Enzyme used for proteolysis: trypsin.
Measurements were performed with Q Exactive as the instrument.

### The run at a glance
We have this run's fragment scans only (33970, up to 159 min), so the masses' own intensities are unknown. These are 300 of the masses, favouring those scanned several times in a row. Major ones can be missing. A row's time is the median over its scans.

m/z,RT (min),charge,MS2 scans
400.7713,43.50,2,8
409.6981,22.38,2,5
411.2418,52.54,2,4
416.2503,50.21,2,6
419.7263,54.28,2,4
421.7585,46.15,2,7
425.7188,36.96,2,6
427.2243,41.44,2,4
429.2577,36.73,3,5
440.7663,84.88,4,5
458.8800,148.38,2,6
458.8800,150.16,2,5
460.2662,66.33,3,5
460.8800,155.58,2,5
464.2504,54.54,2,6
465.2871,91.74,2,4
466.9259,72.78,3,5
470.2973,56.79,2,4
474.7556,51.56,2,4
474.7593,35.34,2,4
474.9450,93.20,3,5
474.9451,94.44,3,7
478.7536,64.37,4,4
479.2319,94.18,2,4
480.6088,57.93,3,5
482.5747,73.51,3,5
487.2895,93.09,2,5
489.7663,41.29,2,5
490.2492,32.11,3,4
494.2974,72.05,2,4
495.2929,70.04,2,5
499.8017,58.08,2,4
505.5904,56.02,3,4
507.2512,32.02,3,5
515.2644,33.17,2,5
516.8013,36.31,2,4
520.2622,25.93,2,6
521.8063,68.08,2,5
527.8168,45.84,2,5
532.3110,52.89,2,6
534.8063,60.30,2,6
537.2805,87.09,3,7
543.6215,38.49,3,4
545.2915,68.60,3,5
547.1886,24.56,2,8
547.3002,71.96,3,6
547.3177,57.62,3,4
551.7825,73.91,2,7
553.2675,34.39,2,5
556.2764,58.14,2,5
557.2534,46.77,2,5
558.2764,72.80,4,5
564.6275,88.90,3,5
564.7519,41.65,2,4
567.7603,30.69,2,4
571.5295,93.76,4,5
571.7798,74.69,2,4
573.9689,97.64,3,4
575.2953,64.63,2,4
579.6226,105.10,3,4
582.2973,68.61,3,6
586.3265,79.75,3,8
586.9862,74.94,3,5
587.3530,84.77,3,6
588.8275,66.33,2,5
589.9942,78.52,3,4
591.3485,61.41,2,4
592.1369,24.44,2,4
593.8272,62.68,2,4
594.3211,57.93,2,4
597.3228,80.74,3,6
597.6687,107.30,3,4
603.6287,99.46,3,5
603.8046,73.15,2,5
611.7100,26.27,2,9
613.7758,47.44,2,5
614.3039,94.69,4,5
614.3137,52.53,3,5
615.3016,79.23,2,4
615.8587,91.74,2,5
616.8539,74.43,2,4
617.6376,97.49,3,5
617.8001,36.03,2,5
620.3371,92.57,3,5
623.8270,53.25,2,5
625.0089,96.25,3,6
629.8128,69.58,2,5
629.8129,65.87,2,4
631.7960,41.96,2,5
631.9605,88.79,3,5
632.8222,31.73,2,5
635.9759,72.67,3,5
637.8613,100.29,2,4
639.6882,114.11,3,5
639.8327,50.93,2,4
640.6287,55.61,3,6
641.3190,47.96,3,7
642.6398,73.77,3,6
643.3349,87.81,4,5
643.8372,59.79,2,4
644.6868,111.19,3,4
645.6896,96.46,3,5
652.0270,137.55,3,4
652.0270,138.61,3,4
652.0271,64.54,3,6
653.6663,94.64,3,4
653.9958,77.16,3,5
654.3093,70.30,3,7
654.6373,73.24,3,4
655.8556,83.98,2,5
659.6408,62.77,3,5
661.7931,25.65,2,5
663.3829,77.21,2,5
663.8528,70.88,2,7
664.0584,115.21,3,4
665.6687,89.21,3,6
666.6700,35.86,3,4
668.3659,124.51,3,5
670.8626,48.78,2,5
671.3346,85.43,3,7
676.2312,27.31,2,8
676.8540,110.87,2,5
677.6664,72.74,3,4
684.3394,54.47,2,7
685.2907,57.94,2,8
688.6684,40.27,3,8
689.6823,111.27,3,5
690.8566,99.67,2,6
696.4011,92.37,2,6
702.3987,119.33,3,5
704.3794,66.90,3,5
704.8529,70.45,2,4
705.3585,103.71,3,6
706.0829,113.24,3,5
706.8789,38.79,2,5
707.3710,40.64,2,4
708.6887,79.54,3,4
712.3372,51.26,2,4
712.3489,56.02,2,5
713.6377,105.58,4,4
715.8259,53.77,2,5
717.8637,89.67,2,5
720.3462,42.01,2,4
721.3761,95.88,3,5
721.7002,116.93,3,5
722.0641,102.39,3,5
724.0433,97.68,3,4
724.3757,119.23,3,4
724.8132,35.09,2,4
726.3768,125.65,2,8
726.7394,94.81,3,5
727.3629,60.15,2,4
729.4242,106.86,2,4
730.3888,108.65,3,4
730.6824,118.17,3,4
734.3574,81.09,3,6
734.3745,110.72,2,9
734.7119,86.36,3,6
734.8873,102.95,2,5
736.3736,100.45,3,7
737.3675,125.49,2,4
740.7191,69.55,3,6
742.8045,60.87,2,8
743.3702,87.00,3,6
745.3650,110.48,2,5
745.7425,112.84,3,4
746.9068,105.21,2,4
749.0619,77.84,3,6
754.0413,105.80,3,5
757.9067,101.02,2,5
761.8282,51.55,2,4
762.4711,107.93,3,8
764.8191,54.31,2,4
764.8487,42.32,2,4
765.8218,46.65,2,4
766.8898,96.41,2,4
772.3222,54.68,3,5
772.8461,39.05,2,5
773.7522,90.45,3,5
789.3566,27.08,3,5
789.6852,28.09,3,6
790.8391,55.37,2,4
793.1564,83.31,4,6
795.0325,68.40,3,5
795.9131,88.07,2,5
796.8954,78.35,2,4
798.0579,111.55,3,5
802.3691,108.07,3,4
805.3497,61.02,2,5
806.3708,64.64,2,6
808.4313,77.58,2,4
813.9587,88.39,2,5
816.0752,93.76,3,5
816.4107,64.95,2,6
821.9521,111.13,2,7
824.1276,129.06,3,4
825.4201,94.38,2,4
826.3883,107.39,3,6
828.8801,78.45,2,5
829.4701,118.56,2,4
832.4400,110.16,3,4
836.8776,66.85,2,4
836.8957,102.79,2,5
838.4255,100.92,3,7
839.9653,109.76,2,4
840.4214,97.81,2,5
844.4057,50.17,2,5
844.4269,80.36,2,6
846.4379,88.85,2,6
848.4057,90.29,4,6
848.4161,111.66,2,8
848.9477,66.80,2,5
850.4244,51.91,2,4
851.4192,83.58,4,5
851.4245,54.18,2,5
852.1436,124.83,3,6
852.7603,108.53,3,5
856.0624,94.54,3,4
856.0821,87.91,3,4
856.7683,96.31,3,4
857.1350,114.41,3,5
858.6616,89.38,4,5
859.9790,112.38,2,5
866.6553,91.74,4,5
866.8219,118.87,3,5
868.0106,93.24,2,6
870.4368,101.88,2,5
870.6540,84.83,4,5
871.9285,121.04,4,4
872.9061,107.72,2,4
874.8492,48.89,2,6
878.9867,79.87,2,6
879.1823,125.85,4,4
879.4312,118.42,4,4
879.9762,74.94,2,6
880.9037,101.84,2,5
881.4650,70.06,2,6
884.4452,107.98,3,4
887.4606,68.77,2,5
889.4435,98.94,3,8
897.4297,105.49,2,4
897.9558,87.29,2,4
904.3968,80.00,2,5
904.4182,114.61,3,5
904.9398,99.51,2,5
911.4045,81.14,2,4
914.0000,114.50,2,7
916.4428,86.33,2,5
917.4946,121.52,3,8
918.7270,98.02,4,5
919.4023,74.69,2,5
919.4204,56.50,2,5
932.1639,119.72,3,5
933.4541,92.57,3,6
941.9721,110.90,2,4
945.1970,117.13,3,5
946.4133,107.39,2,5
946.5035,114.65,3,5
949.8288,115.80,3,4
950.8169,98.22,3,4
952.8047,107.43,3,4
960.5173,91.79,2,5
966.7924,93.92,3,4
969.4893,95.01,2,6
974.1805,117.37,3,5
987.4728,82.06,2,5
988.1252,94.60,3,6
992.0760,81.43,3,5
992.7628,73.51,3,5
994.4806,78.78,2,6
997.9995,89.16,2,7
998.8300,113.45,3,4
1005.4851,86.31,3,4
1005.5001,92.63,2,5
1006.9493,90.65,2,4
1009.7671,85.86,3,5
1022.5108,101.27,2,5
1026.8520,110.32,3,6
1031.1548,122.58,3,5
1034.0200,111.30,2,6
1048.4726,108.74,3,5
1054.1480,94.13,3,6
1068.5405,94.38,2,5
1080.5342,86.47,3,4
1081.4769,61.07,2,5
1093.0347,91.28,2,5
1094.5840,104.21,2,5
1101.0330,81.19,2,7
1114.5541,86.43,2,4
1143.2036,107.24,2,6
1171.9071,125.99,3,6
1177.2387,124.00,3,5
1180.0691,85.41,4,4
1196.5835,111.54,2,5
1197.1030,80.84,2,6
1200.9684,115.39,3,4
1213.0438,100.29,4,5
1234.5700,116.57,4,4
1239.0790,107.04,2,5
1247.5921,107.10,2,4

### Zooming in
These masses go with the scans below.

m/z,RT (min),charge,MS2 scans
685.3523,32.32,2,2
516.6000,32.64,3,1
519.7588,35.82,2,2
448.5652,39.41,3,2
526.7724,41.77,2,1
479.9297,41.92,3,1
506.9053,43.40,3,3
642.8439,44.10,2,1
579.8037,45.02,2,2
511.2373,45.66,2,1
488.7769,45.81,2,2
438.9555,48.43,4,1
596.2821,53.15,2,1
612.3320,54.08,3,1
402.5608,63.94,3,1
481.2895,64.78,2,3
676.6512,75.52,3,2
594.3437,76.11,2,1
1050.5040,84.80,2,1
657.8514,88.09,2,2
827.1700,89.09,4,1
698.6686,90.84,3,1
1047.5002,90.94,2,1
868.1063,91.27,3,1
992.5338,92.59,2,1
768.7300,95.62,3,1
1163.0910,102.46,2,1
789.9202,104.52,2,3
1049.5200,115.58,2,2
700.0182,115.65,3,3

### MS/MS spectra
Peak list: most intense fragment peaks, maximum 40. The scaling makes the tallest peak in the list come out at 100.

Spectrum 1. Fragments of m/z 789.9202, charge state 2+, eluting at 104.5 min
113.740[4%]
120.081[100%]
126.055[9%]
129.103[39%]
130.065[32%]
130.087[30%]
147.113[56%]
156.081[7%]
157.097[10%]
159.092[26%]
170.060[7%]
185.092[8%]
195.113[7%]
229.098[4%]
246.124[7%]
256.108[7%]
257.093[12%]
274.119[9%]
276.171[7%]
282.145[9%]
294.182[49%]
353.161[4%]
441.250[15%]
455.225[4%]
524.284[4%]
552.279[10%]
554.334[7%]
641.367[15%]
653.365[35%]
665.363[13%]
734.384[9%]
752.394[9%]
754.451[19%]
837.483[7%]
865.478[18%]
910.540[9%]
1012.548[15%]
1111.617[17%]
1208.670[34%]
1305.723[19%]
Candidate: WSPPSNGVISLFFK
Assignment confidence: 99%
Could also be: none in contention
Interpreted peaks: 120.081 -> Imm-F, 147.113 -> y(1)+, 294.182 -> y(2)+, 129.103 -> y(1)-H2O+, 653.365 -> y(12)++, 1208.670 -> y(11)+, 130.087 -> y(1)-NH3+, 159.092 -> Imm-W, 754.451 -> y(6)+, 1305.723 -> y(12)+, 1111.617 -> y(10)+, 441.250 -> y(3)+, 641.367 -> y(5)+, 157.097 -> int GV, 552.279 -> int PPSNGV, 274.119 -> b(2)+, 910.540 -> y(8)+, 282.145 -> int SPP, 185.092 -> int SP, 276.171 -> y(2)-H2O+, 554.334 -> y(4)+, 256.108 -> b(2)-H2O+, 195.113 -> int PP, 246.124 -> a(2)+, 455.225 -> int PSNGV, 353.161 -> b(3)-H2O+

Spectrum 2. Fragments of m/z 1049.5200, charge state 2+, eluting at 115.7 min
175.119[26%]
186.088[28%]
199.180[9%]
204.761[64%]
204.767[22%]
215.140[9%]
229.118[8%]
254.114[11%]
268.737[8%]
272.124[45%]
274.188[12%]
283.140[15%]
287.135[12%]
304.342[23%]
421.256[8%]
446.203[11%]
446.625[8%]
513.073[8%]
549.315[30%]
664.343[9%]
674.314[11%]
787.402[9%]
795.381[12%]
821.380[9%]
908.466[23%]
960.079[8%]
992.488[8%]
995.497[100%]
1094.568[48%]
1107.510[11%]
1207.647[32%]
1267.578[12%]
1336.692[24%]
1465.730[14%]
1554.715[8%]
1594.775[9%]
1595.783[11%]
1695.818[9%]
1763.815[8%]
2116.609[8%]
Candidate: STTLTEEELVSLMDQFVR
Assignment confidence: 99%
Could also be: none in contention
Interpreted peaks: 995.497 -> y(8)+, 1094.568 -> y(9)+, 272.124 -> b(3)-H2O+, 1207.647 -> y(10)+, 549.315 -> y(4)+, 175.119 -> y(1)+, 1336.692 -> y(11)+, 908.466 -> y(7)+, 1465.730 -> y(12)+, 795.381 -> y(6)+, 274.188 -> y(2)+, 1595.783 -> y(13)+ isotope, 1594.775 -> y(13)+, 215.140 -> int TL, 664.343 -> y(5)+, 1695.818 -> y(14)+, 421.256 -> y(3)+

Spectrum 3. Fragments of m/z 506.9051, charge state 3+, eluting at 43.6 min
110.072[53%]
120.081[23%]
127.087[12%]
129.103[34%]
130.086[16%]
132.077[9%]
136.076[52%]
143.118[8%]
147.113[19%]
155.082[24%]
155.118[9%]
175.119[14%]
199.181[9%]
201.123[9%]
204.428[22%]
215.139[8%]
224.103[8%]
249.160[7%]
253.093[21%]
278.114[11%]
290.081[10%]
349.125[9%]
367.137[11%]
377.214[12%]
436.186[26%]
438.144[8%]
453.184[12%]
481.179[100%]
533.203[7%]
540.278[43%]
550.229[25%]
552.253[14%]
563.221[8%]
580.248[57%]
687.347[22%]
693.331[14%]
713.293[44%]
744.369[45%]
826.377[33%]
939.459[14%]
Candidate: HDNNVLIYNC[Carbamidomethyl]EK
Assignment confidence: 99%
Could also be: none in contention
Interpreted peaks: 481.179 -> b(4)+, 580.248 -> b(5)+, 110.072 -> Imm-H, 136.076 -> Imm-Y, 713.293 -> y(5)+, 129.103 -> y(1)-H2O+, 826.377 -> y(6)+, 436.186 -> y(3)+, 550.229 -> y(4)+, 253.093 -> b(2)+, 147.113 -> y(1)+, 130.086 -> y(1)-NH3+, 552.253 -> a(5)+, 693.331 -> b(6)+, 939.459 -> y(7)+, 453.184 -> a(4)+, 367.137 -> b(3)+, 278.114 -> int YN, 290.081 -> int C[Carbamidomethyl]E, 349.125 -> b(3)-H2O+, 438.144 -> int YNC[Carbamidomethyl], 563.221 -> b(5)-NH3+, 533.203 -> y(4)-NH3+

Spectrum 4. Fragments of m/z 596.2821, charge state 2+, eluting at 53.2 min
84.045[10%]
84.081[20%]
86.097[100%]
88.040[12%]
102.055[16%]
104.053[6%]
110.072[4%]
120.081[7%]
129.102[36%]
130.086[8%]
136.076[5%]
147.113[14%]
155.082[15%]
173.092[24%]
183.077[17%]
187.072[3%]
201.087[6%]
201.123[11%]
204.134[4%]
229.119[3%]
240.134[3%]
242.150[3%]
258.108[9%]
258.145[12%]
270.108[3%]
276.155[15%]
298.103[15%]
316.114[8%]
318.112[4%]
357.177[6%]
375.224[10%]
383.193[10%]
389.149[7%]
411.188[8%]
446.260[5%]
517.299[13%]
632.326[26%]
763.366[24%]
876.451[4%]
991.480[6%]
Candidate: EADLMDAAVEK
Assignment confidence: 99%
Could also be: none in contention
Interpreted peaks: 86.097 -> Imm-L/I, 129.102 -> y(1)-H2O+, 632.326 -> y(6)+, 173.092 -> a(2)+, 763.366 -> y(7)+, 84.081 -> Imm-K-NH3, 183.077 -> b(2)-H2O+, 102.055 -> a(1)+, 298.103 -> b(3)-H2O+, 276.155 -> y(2)+, 147.113 -> y(1)+, 517.299 -> y(5)+, 258.145 -> y(2)-H2O+, 88.040 -> Imm-D, 201.123 -> int DL-CO, 375.224 -> y(3)+, 84.045 -> Imm-E-H2O, 258.108 -> int DAA, 411.188 -> b(4)-H2O+, 316.114 -> b(3)+, 130.086 -> y(1)-NH3+, 389.149 -> int MDAA, 201.087 -> b(2)+, 104.053 -> Imm-M, 357.177 -> int DAAV, 991.480 -> y(9)+, 446.260 -> y(4)+, 876.451 -> y(8)+, 318.112 -> int MDA, 229.119 -> int DL, 187.072 -> int AD, 242.150 -> int AAV

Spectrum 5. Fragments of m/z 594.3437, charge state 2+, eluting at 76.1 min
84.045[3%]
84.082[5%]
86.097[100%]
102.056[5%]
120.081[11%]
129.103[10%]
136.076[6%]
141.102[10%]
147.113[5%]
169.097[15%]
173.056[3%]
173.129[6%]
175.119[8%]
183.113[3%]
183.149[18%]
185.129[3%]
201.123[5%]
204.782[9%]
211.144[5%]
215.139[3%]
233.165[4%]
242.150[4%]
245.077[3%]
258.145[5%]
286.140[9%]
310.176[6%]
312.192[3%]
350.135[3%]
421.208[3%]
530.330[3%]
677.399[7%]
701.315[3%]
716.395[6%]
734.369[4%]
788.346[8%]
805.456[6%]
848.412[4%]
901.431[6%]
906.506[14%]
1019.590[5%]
Candidate: APITQFLIER
Assignment confidence: 99%
Could also be: none in contention
Interpreted peaks: 86.097 -> Imm-L/I, 183.149 -> int PI-CO, 169.097 -> b(2)+, 906.506 -> y(7)+, 120.081 -> Imm-F, 141.102 -> a(2)+, 175.119 -> y(1)+, 677.399 -> y(5)+, 805.456 -> y(6)+, 1019.590 -> y(8)+, 102.056 -> Imm-E, 211.144 -> int PI, 84.045 -> Imm-E-H2O, 530.330 -> y(4)+, 215.139 -> int IT, 312.192 -> int PIT
Looks chimeric with: DGLLSFDEYK (2+, m/z 593.79): 147.113 -> y(1)+, 173.056 -> b(2)+, 286.140 -> b(3)+, 310.176 -> y(2)+, 701.315 -> y(5)+, 788.346 -> y(6)+, 901.431 -> y(7)+

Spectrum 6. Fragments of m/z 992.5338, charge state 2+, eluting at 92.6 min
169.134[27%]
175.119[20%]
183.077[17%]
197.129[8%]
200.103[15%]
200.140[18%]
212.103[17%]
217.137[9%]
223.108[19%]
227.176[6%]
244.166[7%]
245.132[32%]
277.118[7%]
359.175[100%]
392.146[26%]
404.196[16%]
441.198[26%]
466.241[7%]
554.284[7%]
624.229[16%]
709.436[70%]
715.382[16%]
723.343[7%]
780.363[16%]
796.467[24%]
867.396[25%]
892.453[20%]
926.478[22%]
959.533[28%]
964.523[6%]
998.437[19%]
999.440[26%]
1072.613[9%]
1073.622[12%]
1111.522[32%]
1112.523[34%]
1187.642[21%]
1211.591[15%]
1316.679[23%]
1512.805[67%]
Candidate: IMNLPVEDIYSPPINIR
Assignment confidence: 99%
Could also be: none in contention
Interpreted peaks: 359.175 -> b(3)+, 709.436 -> y(6)+, 1512.805 -> y(13)+, 245.132 -> b(2)+, 959.533 -> y(8)+, 169.134 -> int PV-CO, 441.198 -> int PVED, 796.467 -> y(7)+, 1316.679 -> y(11)+, 1187.642 -> y(10)+, 175.119 -> y(1)+, 217.137 -> a(2)+, 1072.613 -> y(9)+, 197.129 -> int PV, 554.284 -> int PVEDI

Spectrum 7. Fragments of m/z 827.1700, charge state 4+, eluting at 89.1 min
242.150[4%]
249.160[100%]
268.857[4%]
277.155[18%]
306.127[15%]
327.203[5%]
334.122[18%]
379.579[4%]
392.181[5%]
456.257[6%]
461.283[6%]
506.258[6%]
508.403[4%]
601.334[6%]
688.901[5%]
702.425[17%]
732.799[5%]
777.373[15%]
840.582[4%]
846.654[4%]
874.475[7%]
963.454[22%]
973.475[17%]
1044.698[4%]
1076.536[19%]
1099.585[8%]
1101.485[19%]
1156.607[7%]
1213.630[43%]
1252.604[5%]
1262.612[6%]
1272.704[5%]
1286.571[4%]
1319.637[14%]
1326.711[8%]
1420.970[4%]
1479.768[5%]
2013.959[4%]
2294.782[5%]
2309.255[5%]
Candidate: YLDDDTIYHLQ[Deamidated]PSGLFVIGGPQGDAGLTGRK isolated at M+1
Assignment confidence: 75%
Could also be: YLDDDTIYHLQPSGLFVIGGPQGDAGLTGRK isolated at M+2 - 15%
Interpreted peaks for the leading candidate: 249.160 -> a(2)+, 1213.630 -> y(13)+, 277.155 -> b(2)+, 702.425 -> y(7)+, 1326.711 -> y(14)+, 1099.585 -> y(11)+, 874.475 -> y(9)+, 1156.607 -> y(12)+, 601.334 -> int PSGLFV, 461.283 -> y(4)+, 392.181 -> b(3)+, 327.203 -> int VIGG, 242.150 -> int AGL

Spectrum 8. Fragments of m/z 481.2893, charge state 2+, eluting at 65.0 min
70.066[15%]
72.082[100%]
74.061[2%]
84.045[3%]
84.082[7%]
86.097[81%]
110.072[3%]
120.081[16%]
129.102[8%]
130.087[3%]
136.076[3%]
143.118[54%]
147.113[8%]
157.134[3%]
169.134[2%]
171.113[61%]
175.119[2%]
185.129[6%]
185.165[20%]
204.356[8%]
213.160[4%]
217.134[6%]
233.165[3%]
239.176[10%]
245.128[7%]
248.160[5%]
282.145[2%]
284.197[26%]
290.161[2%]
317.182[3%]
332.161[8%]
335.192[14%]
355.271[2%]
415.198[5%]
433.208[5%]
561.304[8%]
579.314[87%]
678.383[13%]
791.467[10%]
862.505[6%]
Candidate: VALVPFSTK
Assignment confidence: 99%
Could also be: none in contention
Interpreted peaks: 72.082 -> Imm-V, 579.314 -> y(5)+, 86.097 -> Imm-L/I, 171.113 -> b(2)+, 143.118 -> a(2)+, 284.197 -> b(3)+, 185.165 -> int LV-CO, 120.081 -> Imm-F, 70.066 -> Imm-P, 335.192 -> y(3)+, 678.383 -> y(6)+, 791.467 -> y(7)+, 332.161 -> int PFS, 561.304 -> y(5)-H2O+, 147.113 -> y(1)+, 129.102 -> y(1)-H2O+, 84.082 -> Imm-K-NH3, 245.128 -> int PF, 185.129 -> int AL, 217.134 -> int PF-CO, 862.505 -> y(8)+, 433.208 -> int PFST, 248.160 -> y(2)+, 213.160 -> int LV, 130.087 -> y(1)-NH3+, 157.134 -> int AL-CO, 317.182 -> y(3)-H2O+, 74.061 -> Imm-T, 290.161 -> y(5)++

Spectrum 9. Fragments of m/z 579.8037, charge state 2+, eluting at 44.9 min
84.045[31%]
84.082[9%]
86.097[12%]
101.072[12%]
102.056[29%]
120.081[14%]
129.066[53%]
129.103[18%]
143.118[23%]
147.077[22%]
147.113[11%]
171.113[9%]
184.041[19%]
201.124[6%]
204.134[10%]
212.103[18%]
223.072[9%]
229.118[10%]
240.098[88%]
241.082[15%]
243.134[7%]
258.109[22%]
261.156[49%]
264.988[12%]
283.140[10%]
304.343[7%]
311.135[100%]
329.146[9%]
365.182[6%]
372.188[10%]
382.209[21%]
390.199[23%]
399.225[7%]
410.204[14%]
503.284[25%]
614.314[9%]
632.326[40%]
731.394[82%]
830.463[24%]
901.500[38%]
Candidate: EQAVVELEGGK
Assignment confidence: 99%
Could also be: none in contention
Interpreted peaks: 311.135 -> b(3)-H2O+, 240.098 -> b(2)-H2O+, 731.394 -> y(7)+, 261.156 -> y(3)+, 632.326 -> y(6)+, 901.500 -> y(9)+, 84.045 -> Imm-E-H2O, 102.056 -> a(1)+, 503.284 -> y(5)+, 830.463 -> y(8)+, 390.199 -> y(4)+, 143.118 -> int AV-CO, 258.109 -> b(2)+, 129.103 -> y(1)-H2O+, 241.082 -> b(2)-NH3+, 410.204 -> b(4)-H2O+, 86.097 -> Imm-L/I, 101.072 -> Imm-Q, 147.113 -> y(1)+, 372.188 -> y(4)-H2O+, 229.118 -> int VE, 204.134 -> y(2)+, 329.146 -> b(3)+, 84.082 -> Imm-K-NH3, 171.113 -> int AV, 614.314 -> y(6)-H2O+, 243.134 -> int EL, 399.225 -> int AVVE, 201.124 -> int VE-CO

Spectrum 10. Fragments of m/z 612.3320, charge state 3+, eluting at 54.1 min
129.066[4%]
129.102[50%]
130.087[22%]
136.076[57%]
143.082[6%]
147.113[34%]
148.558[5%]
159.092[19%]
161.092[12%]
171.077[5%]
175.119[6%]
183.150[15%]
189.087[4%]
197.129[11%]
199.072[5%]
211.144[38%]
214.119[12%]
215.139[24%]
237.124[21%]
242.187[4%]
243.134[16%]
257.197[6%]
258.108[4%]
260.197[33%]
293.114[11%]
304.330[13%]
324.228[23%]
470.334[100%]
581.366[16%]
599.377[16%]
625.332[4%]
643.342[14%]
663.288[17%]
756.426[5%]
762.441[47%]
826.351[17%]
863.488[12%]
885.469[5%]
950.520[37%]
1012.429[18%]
Candidate: KKQEELESTYEPLLK
Assignment confidence: 99%
Could also be: none in contention
Interpreted peaks: 470.334 -> y(4)+, 136.076 -> Imm-Y, 129.102 -> b(2)++, 762.441 -> y(6)+, 211.144 -> int PL, 950.520 -> y(8)+, 147.113 -> y(1)+, 260.197 -> y(2)+, 215.139 -> int EL-CO, 324.228 -> int PLL, 130.087 -> y(1)-NH3+, 581.366 -> y(5)-H2O+, 599.377 -> y(5)+, 243.134 -> int EL, 183.150 -> int PL-CO, 643.342 -> b(5)+, 161.092 -> int ST-CO, 863.488 -> y(7)+, 293.114 -> int YE, 257.197 -> b(2)+, 171.077 -> int ST-H2O, 756.426 -> b(6)+, 885.469 -> b(7)+, 625.332 -> b(5)-H2O+, 258.108 -> int QE, 242.187 -> y(2)-H2O+, 189.087 -> int ST

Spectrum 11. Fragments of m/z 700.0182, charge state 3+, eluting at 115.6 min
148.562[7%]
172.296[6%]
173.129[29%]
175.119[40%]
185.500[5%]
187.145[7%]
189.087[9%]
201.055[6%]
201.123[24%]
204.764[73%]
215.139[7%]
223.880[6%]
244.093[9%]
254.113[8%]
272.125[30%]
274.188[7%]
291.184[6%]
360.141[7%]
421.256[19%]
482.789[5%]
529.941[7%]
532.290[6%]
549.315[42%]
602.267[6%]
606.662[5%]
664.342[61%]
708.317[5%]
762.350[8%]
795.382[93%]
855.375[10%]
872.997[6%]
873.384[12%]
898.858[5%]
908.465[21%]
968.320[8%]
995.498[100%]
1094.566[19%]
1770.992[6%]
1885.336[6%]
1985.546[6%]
Same neutral mass as scan 2, in a different charge state and at about the same time. Shared peaks include that scan's y(2)+, y(3)+, y(4)+, y(5)+, y(6)+, y(7)+, y(8)+ and y(9)+.
Candidate: STTLTEEELVSLMDQFVR
Assignment confidence: 99%
Could also be: none in contention
Interpreted peaks: 995.498 -> y(8)+, 795.382 -> y(6)+, 664.342 -> y(5)+, 549.315 -> y(4)+, 175.119 -> y(1)+, 272.125 -> b(3)-H2O+, 173.129 -> int SL-CO, 201.123 -> int SL, 908.465 -> y(7)+, 421.256 -> y(3)+, 1094.566 -> y(9)+, 873.384 -> b(8)-H2O+, 189.087 -> b(2)+, 244.093 -> int DQ, 762.350 -> b(7)+, 187.145 -> int TL-CO, 360.141 -> int TEE, 274.188 -> y(2)+, 215.139 -> int TL, 532.290 -> y(4)-NH3+

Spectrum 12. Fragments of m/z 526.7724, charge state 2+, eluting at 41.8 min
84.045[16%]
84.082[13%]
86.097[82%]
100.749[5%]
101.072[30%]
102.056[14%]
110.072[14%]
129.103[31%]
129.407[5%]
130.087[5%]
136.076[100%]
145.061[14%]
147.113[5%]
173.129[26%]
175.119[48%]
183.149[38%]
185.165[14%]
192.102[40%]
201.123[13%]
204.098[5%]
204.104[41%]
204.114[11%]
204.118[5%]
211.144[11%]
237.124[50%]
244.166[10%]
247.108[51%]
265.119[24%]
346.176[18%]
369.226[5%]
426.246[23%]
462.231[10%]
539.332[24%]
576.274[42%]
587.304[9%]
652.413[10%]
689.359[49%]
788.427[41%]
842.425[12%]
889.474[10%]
Candidate: YTVLNTADR
Assignment confidence: 99%
Could also be: none in contention
Interpreted peaks: 136.076 -> Imm-Y, 86.097 -> Imm-L/I, 247.108 -> b(2)-H2O+, 237.124 -> a(2)+, 689.359 -> y(6)+, 175.119 -> y(1)+, 576.274 -> y(5)+, 788.427 -> y(7)+, 173.129 -> int TV-CO, 265.119 -> b(2)+, 346.176 -> b(3)-H2O+, 201.123 -> int TV, 462.231 -> y(4)+, 889.474 -> y(8)+

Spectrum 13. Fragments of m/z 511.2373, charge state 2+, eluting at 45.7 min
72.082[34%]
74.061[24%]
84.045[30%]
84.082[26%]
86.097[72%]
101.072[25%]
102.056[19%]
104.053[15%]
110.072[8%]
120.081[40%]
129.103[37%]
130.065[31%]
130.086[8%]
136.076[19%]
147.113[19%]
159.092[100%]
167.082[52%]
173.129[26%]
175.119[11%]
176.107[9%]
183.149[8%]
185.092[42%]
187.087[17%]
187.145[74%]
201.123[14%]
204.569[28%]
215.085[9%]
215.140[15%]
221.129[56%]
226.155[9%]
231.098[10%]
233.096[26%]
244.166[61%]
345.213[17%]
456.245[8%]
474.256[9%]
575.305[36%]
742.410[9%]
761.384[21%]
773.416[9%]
Candidate: EMWTETPK
Assignment confidence: 99%
Could also be: none in contention
Interpreted peaks: 159.092 -> Imm-W, 244.166 -> y(2)+, 129.103 -> y(1)-H2O+, 575.305 -> y(5)+, 84.045 -> Imm-E-H2O, 84.082 -> Imm-K-NH3, 233.096 -> a(2)+, 74.061 -> Imm-T, 761.384 -> y(6)+, 102.056 -> a(1)+, 147.113 -> y(1)+, 345.213 -> y(3)+, 104.053 -> Imm-M, 474.256 -> y(4)+, 226.155 -> y(2)-H2O+, 456.245 -> y(4)-H2O+, 130.086 -> y(1)-NH3+

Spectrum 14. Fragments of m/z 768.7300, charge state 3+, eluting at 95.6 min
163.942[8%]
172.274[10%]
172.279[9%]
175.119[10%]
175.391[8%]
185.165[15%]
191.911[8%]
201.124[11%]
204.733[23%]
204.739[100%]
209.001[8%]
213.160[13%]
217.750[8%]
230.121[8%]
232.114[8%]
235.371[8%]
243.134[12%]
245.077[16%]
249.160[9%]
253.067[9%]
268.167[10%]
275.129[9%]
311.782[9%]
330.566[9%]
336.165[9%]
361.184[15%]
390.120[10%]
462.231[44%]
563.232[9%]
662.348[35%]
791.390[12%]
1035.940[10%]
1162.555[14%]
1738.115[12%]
Candidate: VIIWNTTDVVLEEESITGER isolated at M+1
Assignment confidence: 85%
Could also be: none in contention
Interpreted peaks: 462.231 -> y(4)+, 662.348 -> y(6)+, 185.165 -> a(2)+, 361.184 -> y(3)+, 1162.555 -> y(10)+, 213.160 -> b(2)+, 791.390 -> y(7)+, 175.119 -> y(1)+

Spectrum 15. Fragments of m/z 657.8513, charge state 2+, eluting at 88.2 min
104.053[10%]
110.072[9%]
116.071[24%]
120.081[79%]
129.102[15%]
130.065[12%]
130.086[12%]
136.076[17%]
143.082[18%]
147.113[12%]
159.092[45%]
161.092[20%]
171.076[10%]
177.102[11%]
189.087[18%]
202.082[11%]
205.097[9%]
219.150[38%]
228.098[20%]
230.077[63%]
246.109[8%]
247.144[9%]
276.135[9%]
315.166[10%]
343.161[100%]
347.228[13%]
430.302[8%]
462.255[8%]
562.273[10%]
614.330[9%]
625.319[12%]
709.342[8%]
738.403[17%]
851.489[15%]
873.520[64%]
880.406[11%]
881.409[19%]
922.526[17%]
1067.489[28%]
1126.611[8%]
Candidate: STGFALIYDSLK
Assignment confidence: 99%
Could also be: none in contention
Interpreted peaks: 120.081 -> Imm-F, 228.098 -> b(3)-H2O+, 161.092 -> a(2)+, 189.087 -> b(2)+, 738.403 -> y(6)+, 922.526 -> y(8)+, 136.076 -> Imm-Y, 851.489 -> y(7)+, 129.102 -> y(1)-H2O+, 347.228 -> y(3)+, 625.319 -> y(5)+, 130.086 -> y(1)-NH3+, 147.113 -> y(1)+, 171.076 -> b(2)-H2O+, 614.330 -> y(11)++, 276.135 -> int GFA, 462.255 -> y(4)+, 246.109 -> b(3)+, 1126.611 -> y(10)+

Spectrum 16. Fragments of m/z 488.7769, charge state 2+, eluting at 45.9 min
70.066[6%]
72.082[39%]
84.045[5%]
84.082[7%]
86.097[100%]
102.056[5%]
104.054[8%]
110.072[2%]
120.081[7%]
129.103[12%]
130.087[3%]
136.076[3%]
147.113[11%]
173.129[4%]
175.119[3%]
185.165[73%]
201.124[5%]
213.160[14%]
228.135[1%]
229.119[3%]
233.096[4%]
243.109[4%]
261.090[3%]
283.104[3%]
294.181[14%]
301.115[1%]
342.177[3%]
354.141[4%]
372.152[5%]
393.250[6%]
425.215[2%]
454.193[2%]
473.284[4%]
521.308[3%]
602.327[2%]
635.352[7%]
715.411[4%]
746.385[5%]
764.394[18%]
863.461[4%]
Candidate: LVENGAVFK
Assignment confidence: 99%
Could also be: none in contention
Interpreted peaks: 86.097 -> Imm-L/I, 185.165 -> a(2)+, 72.082 -> Imm-V, 764.394 -> y(7)+, 213.160 -> b(2)+, 294.181 -> y(2)+, 129.103 -> y(1)-H2O+, 147.113 -> y(1)+, 84.082 -> Imm-K-NH3, 120.081 -> Imm-F, 635.352 -> y(6)+, 393.250 -> y(3)+, 746.385 -> y(7)-H2O+, 201.124 -> int VE-CO, 102.056 -> Imm-E, 372.152 -> int ENGA, 84.045 -> Imm-E-H2O, 863.461 -> y(8)+, 243.109 -> int NGA, 342.177 -> int NGAV, 130.087 -> y(1)-NH3+, 229.119 -> int VE, 521.308 -> y(5)+, 283.104 -> int ENG-H2O, 228.135 -> int GAV, 301.115 -> int ENG

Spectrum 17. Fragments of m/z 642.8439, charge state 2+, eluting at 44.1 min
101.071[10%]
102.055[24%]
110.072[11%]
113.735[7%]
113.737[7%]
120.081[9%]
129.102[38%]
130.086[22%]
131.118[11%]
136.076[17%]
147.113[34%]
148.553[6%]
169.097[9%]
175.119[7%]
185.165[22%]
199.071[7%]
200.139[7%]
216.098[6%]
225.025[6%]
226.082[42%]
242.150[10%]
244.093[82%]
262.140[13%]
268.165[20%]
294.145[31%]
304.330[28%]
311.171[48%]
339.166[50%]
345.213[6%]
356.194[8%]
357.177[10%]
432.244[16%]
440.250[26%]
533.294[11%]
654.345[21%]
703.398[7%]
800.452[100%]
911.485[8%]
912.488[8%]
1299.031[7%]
Candidate: ENIQPAVTAVDK
Assignment confidence: 99%
Could also be: none in contention
Interpreted peaks: 800.452 -> y(8)+, 244.093 -> b(2)+, 339.166 -> b(3)-H2O+, 226.082 -> b(2)-H2O+, 129.102 -> y(1)-H2O+, 147.113 -> y(1)+, 440.250 -> int PAVTA, 102.055 -> a(1)+, 130.086 -> y(1)-NH3+, 268.165 -> int PAV, 432.244 -> y(4)+, 262.140 -> y(2)+, 533.294 -> y(5)+, 242.150 -> int IQ, 357.177 -> b(3)+, 101.071 -> Imm-Q, 169.097 -> int PA, 356.194 -> int NIQ, 912.488 -> y(9)-NH3+ isotope, 911.485 -> y(9)-NH3+, 703.398 -> y(7)+, 216.098 -> a(2)+

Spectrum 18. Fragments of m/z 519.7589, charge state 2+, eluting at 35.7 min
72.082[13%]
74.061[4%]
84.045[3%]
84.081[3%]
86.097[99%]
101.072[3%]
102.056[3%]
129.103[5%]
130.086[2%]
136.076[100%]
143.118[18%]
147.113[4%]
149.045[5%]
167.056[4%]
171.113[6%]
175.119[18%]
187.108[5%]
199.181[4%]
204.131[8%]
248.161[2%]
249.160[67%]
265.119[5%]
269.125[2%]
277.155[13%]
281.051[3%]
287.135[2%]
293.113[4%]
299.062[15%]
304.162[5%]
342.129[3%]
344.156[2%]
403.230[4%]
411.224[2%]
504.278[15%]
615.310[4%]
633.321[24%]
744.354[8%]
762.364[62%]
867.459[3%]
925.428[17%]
Candidate: LYEETVER
Assignment confidence: 99%
Could also be: none in contention
Interpreted peaks: 136.076 -> Imm-Y, 86.097 -> Imm-L/I, 249.160 -> a(2)+, 762.364 -> y(6)+, 633.321 -> y(5)+, 175.119 -> y(1)+, 925.428 -> y(7)+, 504.278 -> y(4)+, 72.082 -> Imm-V, 277.155 -> b(2)+, 744.354 -> y(6)-H2O+, 265.119 -> int YE-CO, 304.162 -> y(2)+, 403.230 -> y(3)+, 293.113 -> int YE, 74.061 -> Imm-T, 615.310 -> y(5)-H2O+, 102.056 -> Imm-E, 84.045 -> Imm-E-H2O, 287.135 -> y(2)-NH3+

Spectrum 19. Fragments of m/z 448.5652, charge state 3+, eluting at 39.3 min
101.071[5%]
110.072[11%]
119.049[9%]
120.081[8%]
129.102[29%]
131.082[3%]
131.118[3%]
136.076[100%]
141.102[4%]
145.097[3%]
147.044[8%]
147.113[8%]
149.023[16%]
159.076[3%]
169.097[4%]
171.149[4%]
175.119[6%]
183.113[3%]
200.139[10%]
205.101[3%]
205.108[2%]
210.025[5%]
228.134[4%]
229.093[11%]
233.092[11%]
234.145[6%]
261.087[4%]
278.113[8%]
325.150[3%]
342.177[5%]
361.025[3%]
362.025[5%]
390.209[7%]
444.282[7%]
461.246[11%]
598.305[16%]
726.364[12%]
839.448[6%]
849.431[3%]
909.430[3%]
Candidate: YNNLLQHASQR
Assignment confidence: 99%
Could also be: none in contention
Interpreted peaks: 136.076 -> Imm-Y, 598.305 -> y(5)+, 726.364 -> y(6)+, 461.246 -> y(4)+, 110.072 -> Imm-H, 229.093 -> int NN, 200.139 -> int NL-CO, 278.113 -> b(2)+, 390.209 -> y(3)+, 839.448 -> y(7)+, 175.119 -> y(1)+, 342.177 -> int NNL, 101.071 -> Imm-Q, 228.134 -> int NL, 261.087 -> b(2)-NH3+, 131.082 -> int AS-CO, 159.076 -> int AS

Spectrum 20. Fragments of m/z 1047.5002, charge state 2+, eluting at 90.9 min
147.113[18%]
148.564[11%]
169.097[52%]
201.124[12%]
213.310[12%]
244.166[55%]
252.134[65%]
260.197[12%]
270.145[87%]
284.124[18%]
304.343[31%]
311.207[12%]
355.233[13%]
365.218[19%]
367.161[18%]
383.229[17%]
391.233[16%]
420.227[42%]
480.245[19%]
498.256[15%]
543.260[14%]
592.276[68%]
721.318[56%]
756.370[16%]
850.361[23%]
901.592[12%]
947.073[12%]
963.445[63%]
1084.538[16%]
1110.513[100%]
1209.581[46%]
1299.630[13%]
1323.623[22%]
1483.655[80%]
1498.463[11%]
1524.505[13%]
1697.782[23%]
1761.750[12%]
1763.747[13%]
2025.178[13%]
Candidate: IDPATLC[Carbamidomethyl]NVFIEEGDC[Carbamidomethyl]IK
Assignment confidence: 99%
Could also be: none in contention
Interpreted peaks: 1110.513 -> y(9)+, 270.145 -> int PAT, 1483.655 -> y(12)+, 592.276 -> y(5)+, 252.134 -> int PAT-H2O, 963.445 -> y(8)+, 721.318 -> y(6)+, 169.097 -> int PA, 1209.581 -> y(10)+, 420.227 -> y(3)+, 850.361 -> y(7)+, 1697.782 -> y(14)+, 1323.623 -> y(11)+, 480.245 -> b(5)-H2O+, 147.113 -> y(1)+, 284.124 -> int DPA, 383.229 -> int PATL, 498.256 -> b(5)+, 543.260 -> int PATLC[Carbamidomethyl], 201.124 -> a(2)+, 260.197 -> y(2)+

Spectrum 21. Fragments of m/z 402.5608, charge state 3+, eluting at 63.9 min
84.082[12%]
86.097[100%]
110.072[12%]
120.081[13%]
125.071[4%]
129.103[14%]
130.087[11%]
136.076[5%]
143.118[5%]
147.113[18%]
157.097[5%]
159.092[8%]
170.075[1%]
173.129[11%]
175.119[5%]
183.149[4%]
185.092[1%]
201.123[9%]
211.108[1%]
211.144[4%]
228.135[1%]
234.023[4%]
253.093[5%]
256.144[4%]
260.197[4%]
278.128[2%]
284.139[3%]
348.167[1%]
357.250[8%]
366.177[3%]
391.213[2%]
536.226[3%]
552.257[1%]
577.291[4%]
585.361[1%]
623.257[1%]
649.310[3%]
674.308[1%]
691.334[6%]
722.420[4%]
Candidate: ISPWHDIPLK
Assignment confidence: 99%
Could also be: none in contention
Interpreted peaks: 86.097 -> Imm-L/I, 147.113 -> y(1)+, 129.103 -> y(1)-H2O+, 110.072 -> Imm-H, 84.082 -> Imm-K-NH3, 130.087 -> y(1)-NH3+, 173.129 -> a(2)+, 201.123 -> b(2)+, 357.250 -> y(3)+, 159.092 -> Imm-W, 157.097 -> int SP-CO, 253.093 -> int HD, 260.197 -> y(2)+, 256.144 -> int PW-CO, 722.420 -> y(6)+, 183.149 -> int IP-CO, 211.144 -> int IP, 536.226 -> int PWHD, 284.139 -> int PW, 649.310 -> int PWHDI, 366.177 -> int HDI, 552.257 -> int WHDI, 185.092 -> int SP, 585.361 -> y(5)+

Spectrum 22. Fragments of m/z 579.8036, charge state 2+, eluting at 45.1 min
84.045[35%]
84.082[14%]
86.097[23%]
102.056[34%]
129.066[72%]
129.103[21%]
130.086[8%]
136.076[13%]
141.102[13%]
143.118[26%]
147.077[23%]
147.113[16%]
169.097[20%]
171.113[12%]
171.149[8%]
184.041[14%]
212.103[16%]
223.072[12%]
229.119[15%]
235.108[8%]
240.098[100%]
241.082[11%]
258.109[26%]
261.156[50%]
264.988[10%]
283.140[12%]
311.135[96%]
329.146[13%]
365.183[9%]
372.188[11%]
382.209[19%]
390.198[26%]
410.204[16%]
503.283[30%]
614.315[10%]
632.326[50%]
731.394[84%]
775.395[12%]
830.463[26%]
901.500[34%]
Same precursor as scan 9 and at about the same time. The peaks in common include that scan's y(1)+, y(3)+, y(4)+, y(5)+, y(6)+, y(7)+, y(8)+ and y(9)+.
Candidate: EQAVVELEGGK
Assignment confidence: 99%
Could also be: none in contention
Interpreted peaks: 240.098 -> b(2)-H2O+, 311.135 -> b(3)-H2O+, 731.394 -> y(7)+, 632.326 -> y(6)+, 261.156 -> y(3)+, 84.045 -> Imm-E-H2O, 102.056 -> a(1)+, 901.500 -> y(9)+, 503.283 -> y(5)+, 143.118 -> int AV-CO, 830.463 -> y(8)+, 258.109 -> b(2)+, 390.198 -> y(4)+, 86.097 -> Imm-L/I, 129.103 -> y(1)-H2O+, 147.113 -> y(1)+, 410.204 -> b(4)-H2O+, 229.119 -> int VE, 84.082 -> Imm-K-NH3, 329.146 -> b(3)+, 171.113 -> int AV, 241.082 -> b(2)-NH3+, 372.188 -> y(4)-H2O+, 614.315 -> y(6)-H2O+, 130.086 -> y(1)-NH3+

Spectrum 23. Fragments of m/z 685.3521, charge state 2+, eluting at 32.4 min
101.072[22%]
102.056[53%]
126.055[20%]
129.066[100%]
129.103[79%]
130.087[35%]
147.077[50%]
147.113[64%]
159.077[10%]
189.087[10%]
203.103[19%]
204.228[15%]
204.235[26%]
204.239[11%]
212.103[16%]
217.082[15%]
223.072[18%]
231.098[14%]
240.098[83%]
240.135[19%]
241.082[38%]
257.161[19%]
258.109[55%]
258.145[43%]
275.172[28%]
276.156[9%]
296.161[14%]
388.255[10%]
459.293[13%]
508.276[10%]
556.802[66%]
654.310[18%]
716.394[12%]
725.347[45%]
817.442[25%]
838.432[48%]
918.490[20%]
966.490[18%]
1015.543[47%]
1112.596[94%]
Candidate: EQPPTTQEAIQK
Assignment confidence: 99%
Could also be: none in contention
Interpreted peaks: 1112.596 -> y(10)+, 240.098 -> b(2)-H2O+, 129.103 -> y(1)-H2O+, 556.802 -> y(10)++, 147.113 -> y(1)+, 258.109 -> b(2)+, 102.056 -> a(1)+, 1015.543 -> y(9)+, 258.145 -> y(2)-NH3+, 241.082 -> b(2)-NH3+, 130.087 -> y(1)-NH3+, 275.172 -> y(2)+, 817.442 -> y(7)+, 101.072 -> Imm-Q, 918.490 -> y(8)+, 257.161 -> y(2)-H2O+, 203.103 -> int TT, 654.310 -> b(6)+, 296.161 -> int PPT, 459.293 -> y(4)+, 716.394 -> y(6)+, 388.255 -> y(3)+, 508.276 -> y(9)++

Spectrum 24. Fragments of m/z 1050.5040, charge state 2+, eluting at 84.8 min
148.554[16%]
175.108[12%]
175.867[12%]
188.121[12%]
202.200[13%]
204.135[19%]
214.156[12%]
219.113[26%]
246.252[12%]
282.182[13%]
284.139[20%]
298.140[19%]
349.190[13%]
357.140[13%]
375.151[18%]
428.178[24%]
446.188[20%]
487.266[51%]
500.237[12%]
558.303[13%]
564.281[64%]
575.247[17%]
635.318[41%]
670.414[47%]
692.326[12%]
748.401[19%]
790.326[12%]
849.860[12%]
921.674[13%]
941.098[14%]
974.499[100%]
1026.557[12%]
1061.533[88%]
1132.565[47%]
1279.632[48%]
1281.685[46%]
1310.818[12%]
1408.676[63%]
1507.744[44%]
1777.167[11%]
Candidate: TTGDAFVEFASPELASQAMK
Assignment confidence: 99%
Could also be: none in contention
Interpreted peaks: 974.499 -> y(9)+, 1061.533 -> y(10)+, 564.281 -> y(5)+, 1408.676 -> y(13)+, 1279.632 -> y(12)+, 1132.565 -> y(11)+, 1507.744 -> y(14)+, 635.318 -> y(6)+, 219.113 -> int AF, 428.178 -> b(5)-H2O+, 446.188 -> b(5)+, 748.401 -> y(7)+, 375.151 -> b(4)+, 575.247 -> b(6)-H2O+, 357.140 -> b(4)-H2O+, 349.190 -> y(3)+, 175.108 -> a(2)+, 692.326 -> b(7)+

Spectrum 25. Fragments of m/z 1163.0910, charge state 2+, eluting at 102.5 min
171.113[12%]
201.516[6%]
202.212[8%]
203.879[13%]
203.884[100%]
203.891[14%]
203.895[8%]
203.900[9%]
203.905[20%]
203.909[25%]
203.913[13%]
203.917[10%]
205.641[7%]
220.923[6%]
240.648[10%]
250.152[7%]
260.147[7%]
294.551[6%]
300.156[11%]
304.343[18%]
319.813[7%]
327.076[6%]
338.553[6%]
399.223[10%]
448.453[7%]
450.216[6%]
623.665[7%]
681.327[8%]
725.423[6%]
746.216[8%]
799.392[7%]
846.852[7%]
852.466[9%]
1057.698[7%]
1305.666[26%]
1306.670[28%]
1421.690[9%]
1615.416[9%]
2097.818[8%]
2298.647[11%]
Candidate: unknown

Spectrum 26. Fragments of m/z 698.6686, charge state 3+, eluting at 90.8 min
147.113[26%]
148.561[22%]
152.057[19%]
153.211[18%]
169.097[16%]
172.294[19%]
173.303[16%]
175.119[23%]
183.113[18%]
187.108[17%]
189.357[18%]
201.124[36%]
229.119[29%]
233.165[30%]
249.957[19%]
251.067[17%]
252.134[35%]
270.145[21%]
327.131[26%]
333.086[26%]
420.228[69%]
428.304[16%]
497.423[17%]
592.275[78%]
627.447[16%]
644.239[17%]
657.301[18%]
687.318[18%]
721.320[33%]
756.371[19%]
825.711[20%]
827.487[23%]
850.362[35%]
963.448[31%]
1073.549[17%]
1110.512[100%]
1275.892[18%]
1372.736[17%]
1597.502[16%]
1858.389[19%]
Same neutral mass as scan 20, in a different charge state and at about the same time. Recurring here: that scan's y(1)+, y(3)+, y(5)+, y(6)+, y(7)+, y(8)+ and y(9)+.
Candidate: IDPATLC[Carbamidomethyl]NVFIEEGDC[Carbamidomethyl]IK
Assignment confidence: 90%
Could also be: none in contention
Interpreted peaks: 1110.512 -> y(9)+, 592.275 -> y(5)+, 420.228 -> y(3)+, 201.124 -> a(2)+, 850.362 -> y(7)+, 252.134 -> int PAT-H2O, 721.320 -> y(6)+, 963.448 -> y(8)+, 229.119 -> b(2)+, 333.086 -> int GDC[Carbamidomethyl], 147.113 -> y(1)+, 270.145 -> int PAT, 657.301 -> int PATLC[Carbamidomethyl]N, 169.097 -> int PA

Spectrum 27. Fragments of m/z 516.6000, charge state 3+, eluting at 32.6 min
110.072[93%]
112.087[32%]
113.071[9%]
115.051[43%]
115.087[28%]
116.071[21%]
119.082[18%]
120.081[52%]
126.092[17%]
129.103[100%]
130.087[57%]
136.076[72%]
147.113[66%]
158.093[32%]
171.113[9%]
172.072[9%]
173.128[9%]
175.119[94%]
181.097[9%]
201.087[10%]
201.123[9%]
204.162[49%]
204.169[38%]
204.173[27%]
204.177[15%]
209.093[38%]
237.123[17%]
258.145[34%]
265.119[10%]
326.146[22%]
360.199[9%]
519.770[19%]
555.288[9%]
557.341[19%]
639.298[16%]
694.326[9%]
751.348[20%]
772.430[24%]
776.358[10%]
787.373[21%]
Candidate: RISLSQSHEAYEK
Assignment confidence: 99%
Could also be: none in contention
Interpreted peaks: 129.103 -> y(1)-H2O+, 110.072 -> Imm-H, 136.076 -> Imm-Y, 147.113 -> y(1)+, 130.087 -> y(1)-NH3+, 258.145 -> y(2)-H2O+, 112.087 -> Imm-R-NH3, 772.430 -> b(7)+, 519.770 -> b(9)++, 557.341 -> b(5)+, 639.298 -> y(5)+, 776.358 -> y(6)+, 555.288 -> b(10)++

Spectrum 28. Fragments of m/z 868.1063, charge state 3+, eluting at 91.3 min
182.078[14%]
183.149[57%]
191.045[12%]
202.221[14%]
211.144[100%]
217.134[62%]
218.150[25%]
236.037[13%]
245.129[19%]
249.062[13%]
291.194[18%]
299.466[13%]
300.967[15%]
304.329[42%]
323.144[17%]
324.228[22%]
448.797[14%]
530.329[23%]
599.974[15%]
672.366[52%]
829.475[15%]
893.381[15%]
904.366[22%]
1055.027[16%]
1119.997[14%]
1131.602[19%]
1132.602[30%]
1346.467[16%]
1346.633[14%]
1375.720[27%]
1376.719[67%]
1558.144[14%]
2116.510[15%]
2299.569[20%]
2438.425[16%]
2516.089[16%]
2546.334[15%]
Candidate: LC[Carbamidomethyl]NDQC[Carbamidomethyl]IPLIPFGSGTGLEGGVVAK
Assignment confidence: 90%
Could also be: none in contention
Interpreted peaks: 1375.720 -> y(15)+, 218.150 -> y(2)+, 530.329 -> y(6)+, 904.366 -> b(7)+, 1131.602 -> y(13)+, 829.475 -> y(9)+

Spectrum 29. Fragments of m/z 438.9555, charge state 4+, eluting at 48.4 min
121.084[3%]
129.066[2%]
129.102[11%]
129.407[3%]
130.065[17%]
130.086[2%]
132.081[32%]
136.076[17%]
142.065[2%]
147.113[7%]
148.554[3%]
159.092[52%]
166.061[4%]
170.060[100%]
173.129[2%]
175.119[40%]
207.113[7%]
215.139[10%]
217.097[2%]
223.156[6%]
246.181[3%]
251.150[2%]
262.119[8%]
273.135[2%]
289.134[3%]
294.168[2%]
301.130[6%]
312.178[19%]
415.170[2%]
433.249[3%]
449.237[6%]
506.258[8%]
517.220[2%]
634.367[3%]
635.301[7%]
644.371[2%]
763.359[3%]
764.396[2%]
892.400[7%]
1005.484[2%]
Candidate: WFNYHLEQEGHHR
Assignment confidence: 99%
Could also be: none in contention
Interpreted peaks: 159.092 -> Imm-W, 175.119 -> y(1)+, 312.178 -> y(2)+, 136.076 -> Imm-Y, 506.258 -> y(4)+, 635.301 -> y(5)+, 892.400 -> y(7)+, 449.237 -> y(3)+, 763.359 -> y(6)+, 415.170 -> int NYH, 1005.484 -> y(8)+, 294.168 -> y(2)-H2O+

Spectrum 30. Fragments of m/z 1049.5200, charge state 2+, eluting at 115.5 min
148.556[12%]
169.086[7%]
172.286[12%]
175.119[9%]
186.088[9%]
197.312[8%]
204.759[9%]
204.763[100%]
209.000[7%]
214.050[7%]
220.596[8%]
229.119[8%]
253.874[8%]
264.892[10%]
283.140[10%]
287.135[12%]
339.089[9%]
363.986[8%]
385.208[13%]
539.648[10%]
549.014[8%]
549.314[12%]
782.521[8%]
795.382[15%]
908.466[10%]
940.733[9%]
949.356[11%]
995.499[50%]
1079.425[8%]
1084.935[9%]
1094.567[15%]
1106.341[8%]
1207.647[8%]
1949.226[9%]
The same precursor as scan 2 and at about the same time. Recurring here: scan 2's y(1)+, y(4)+, y(6)+, y(7)+, y(8)+, y(9)+ and y(10)+.
Candidate: STTLTEEELVSLMDQFVR
Assignment confidence: 90%
Could also be: none in contention
Interpreted peaks: 995.499 -> y(8)+, 1094.567 -> y(9)+, 795.382 -> y(6)+, 385.208 -> b(4)-H2O+, 549.314 -> y(4)+, 908.466 -> y(7)+, 175.119 -> y(1)+, 1207.647 -> y(10)+

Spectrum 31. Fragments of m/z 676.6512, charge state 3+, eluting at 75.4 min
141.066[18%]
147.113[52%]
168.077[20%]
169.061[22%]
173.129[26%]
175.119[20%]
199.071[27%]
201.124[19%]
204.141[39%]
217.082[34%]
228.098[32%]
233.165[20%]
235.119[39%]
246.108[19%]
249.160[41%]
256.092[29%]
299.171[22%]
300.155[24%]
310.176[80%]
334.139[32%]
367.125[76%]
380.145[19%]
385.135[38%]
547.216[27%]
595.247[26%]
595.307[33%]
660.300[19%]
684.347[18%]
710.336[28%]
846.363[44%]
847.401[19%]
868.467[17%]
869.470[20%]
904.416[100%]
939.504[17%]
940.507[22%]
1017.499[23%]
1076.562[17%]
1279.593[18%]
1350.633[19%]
Candidate: QGSEYIADFIGHDGVEYK
Assignment confidence: 99%
Could also be: none in contention
Interpreted peaks: 904.416 -> y(8)+, 310.176 -> y(2)+, 147.113 -> y(1)+, 846.363 -> b(8)-H2O+, 385.135 -> b(4)-NH3+, 217.082 -> int SE, 595.307 -> y(5)+, 334.139 -> int ADF, 256.092 -> b(3)-NH3+, 710.336 -> y(6)+, 199.071 -> int SE-H2O, 547.216 -> b(5)-H2O+, 300.155 -> int IAD, 1017.499 -> y(9)+, 169.061 -> b(2)-NH3+, 168.077 -> b(2)-H2O+, 847.401 -> y(7)+, 660.300 -> b(6)-H2O+, 380.145 -> int SEY, 1350.633 -> y(12)+, 1279.593 -> y(11)+

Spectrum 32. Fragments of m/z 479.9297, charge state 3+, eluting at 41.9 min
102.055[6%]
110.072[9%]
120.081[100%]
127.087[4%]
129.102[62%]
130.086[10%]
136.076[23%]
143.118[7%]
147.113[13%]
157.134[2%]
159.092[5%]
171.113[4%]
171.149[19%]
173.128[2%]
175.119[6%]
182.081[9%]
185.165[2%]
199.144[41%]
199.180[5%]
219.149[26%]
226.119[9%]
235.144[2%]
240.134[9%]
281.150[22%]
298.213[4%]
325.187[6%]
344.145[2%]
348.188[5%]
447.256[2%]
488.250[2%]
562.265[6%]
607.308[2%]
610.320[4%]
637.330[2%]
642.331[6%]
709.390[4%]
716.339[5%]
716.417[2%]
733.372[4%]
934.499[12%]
Candidate: FVEKPQVYVSNK
Assignment confidence: 99%
Could also be: none in contention
Interpreted peaks: 120.081 -> Imm-F, 129.102 -> y(1)-H2O+, 219.149 -> a(2)+, 136.076 -> Imm-Y, 147.113 -> y(1)+, 934.499 -> y(8)+, 130.086 -> y(1)-NH3+, 226.119 -> int PQ, 325.187 -> int PQV, 102.055 -> Imm-E, 348.188 -> y(3)+, 610.320 -> y(5)+, 709.390 -> y(6)+, 488.250 -> int PQVY, 447.256 -> y(4)+, 637.330 -> b(11)-H2O++

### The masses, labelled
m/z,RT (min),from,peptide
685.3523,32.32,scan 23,EQPPTTQEAIQK
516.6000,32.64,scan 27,RISLSQSHEAYEK
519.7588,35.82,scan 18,LYEETVER
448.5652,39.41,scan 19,YNNLLQHASQR
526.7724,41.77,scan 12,YTVLNTADR
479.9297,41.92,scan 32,FVEKPQVYVSNK
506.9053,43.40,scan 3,HDNNVLIYNC[Carbamidomethyl]EK
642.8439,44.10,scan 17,ENIQPAVTAVDK
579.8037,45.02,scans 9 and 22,EQAVVELEGGK
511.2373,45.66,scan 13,EMWTETPK
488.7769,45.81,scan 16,LVENGAVFK
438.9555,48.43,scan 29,WFNYHLEQEGHHR
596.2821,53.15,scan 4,EADLMDAAVEK
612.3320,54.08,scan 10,KKQEELESTYEPLLK
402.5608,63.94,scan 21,ISPWHDIPLK
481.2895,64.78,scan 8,VALVPFSTK
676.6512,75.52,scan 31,QGSEYIADFIGHDGVEYK
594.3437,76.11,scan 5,APITQFLIER
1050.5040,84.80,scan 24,TTGDAFVEFASPELASQAMK
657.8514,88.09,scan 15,STGFALIYDSLK
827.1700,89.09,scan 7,YLDDDTIYHLQ[Deamidated]PSGLFVIGGPQGDAGLTGRK isolated at M+1 (uncertain)
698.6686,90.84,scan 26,IDPATLC[Carbamidomethyl]NVFIEEGDC[Carbamidomethyl]IK
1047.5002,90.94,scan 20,IDPATLC[Carbamidomethyl]NVFIEEGDC[Carbamidomethyl]IK
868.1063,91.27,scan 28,LC[Carbamidomethyl]NDQC[Carbamidomethyl]IPLIPFGSGTGLEGGVVAK
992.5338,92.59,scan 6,IMNLPVEDIYSPPINIR
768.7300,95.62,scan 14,VIIWNTTDVVLEEESITGER isolated at M+1
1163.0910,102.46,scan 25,unassigned
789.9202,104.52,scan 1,WSPPSNGVISLFFK
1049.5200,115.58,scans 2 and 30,STTLTEEELVSLMDQFVR
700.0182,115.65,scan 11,STTLTEEELVSLMDQFVR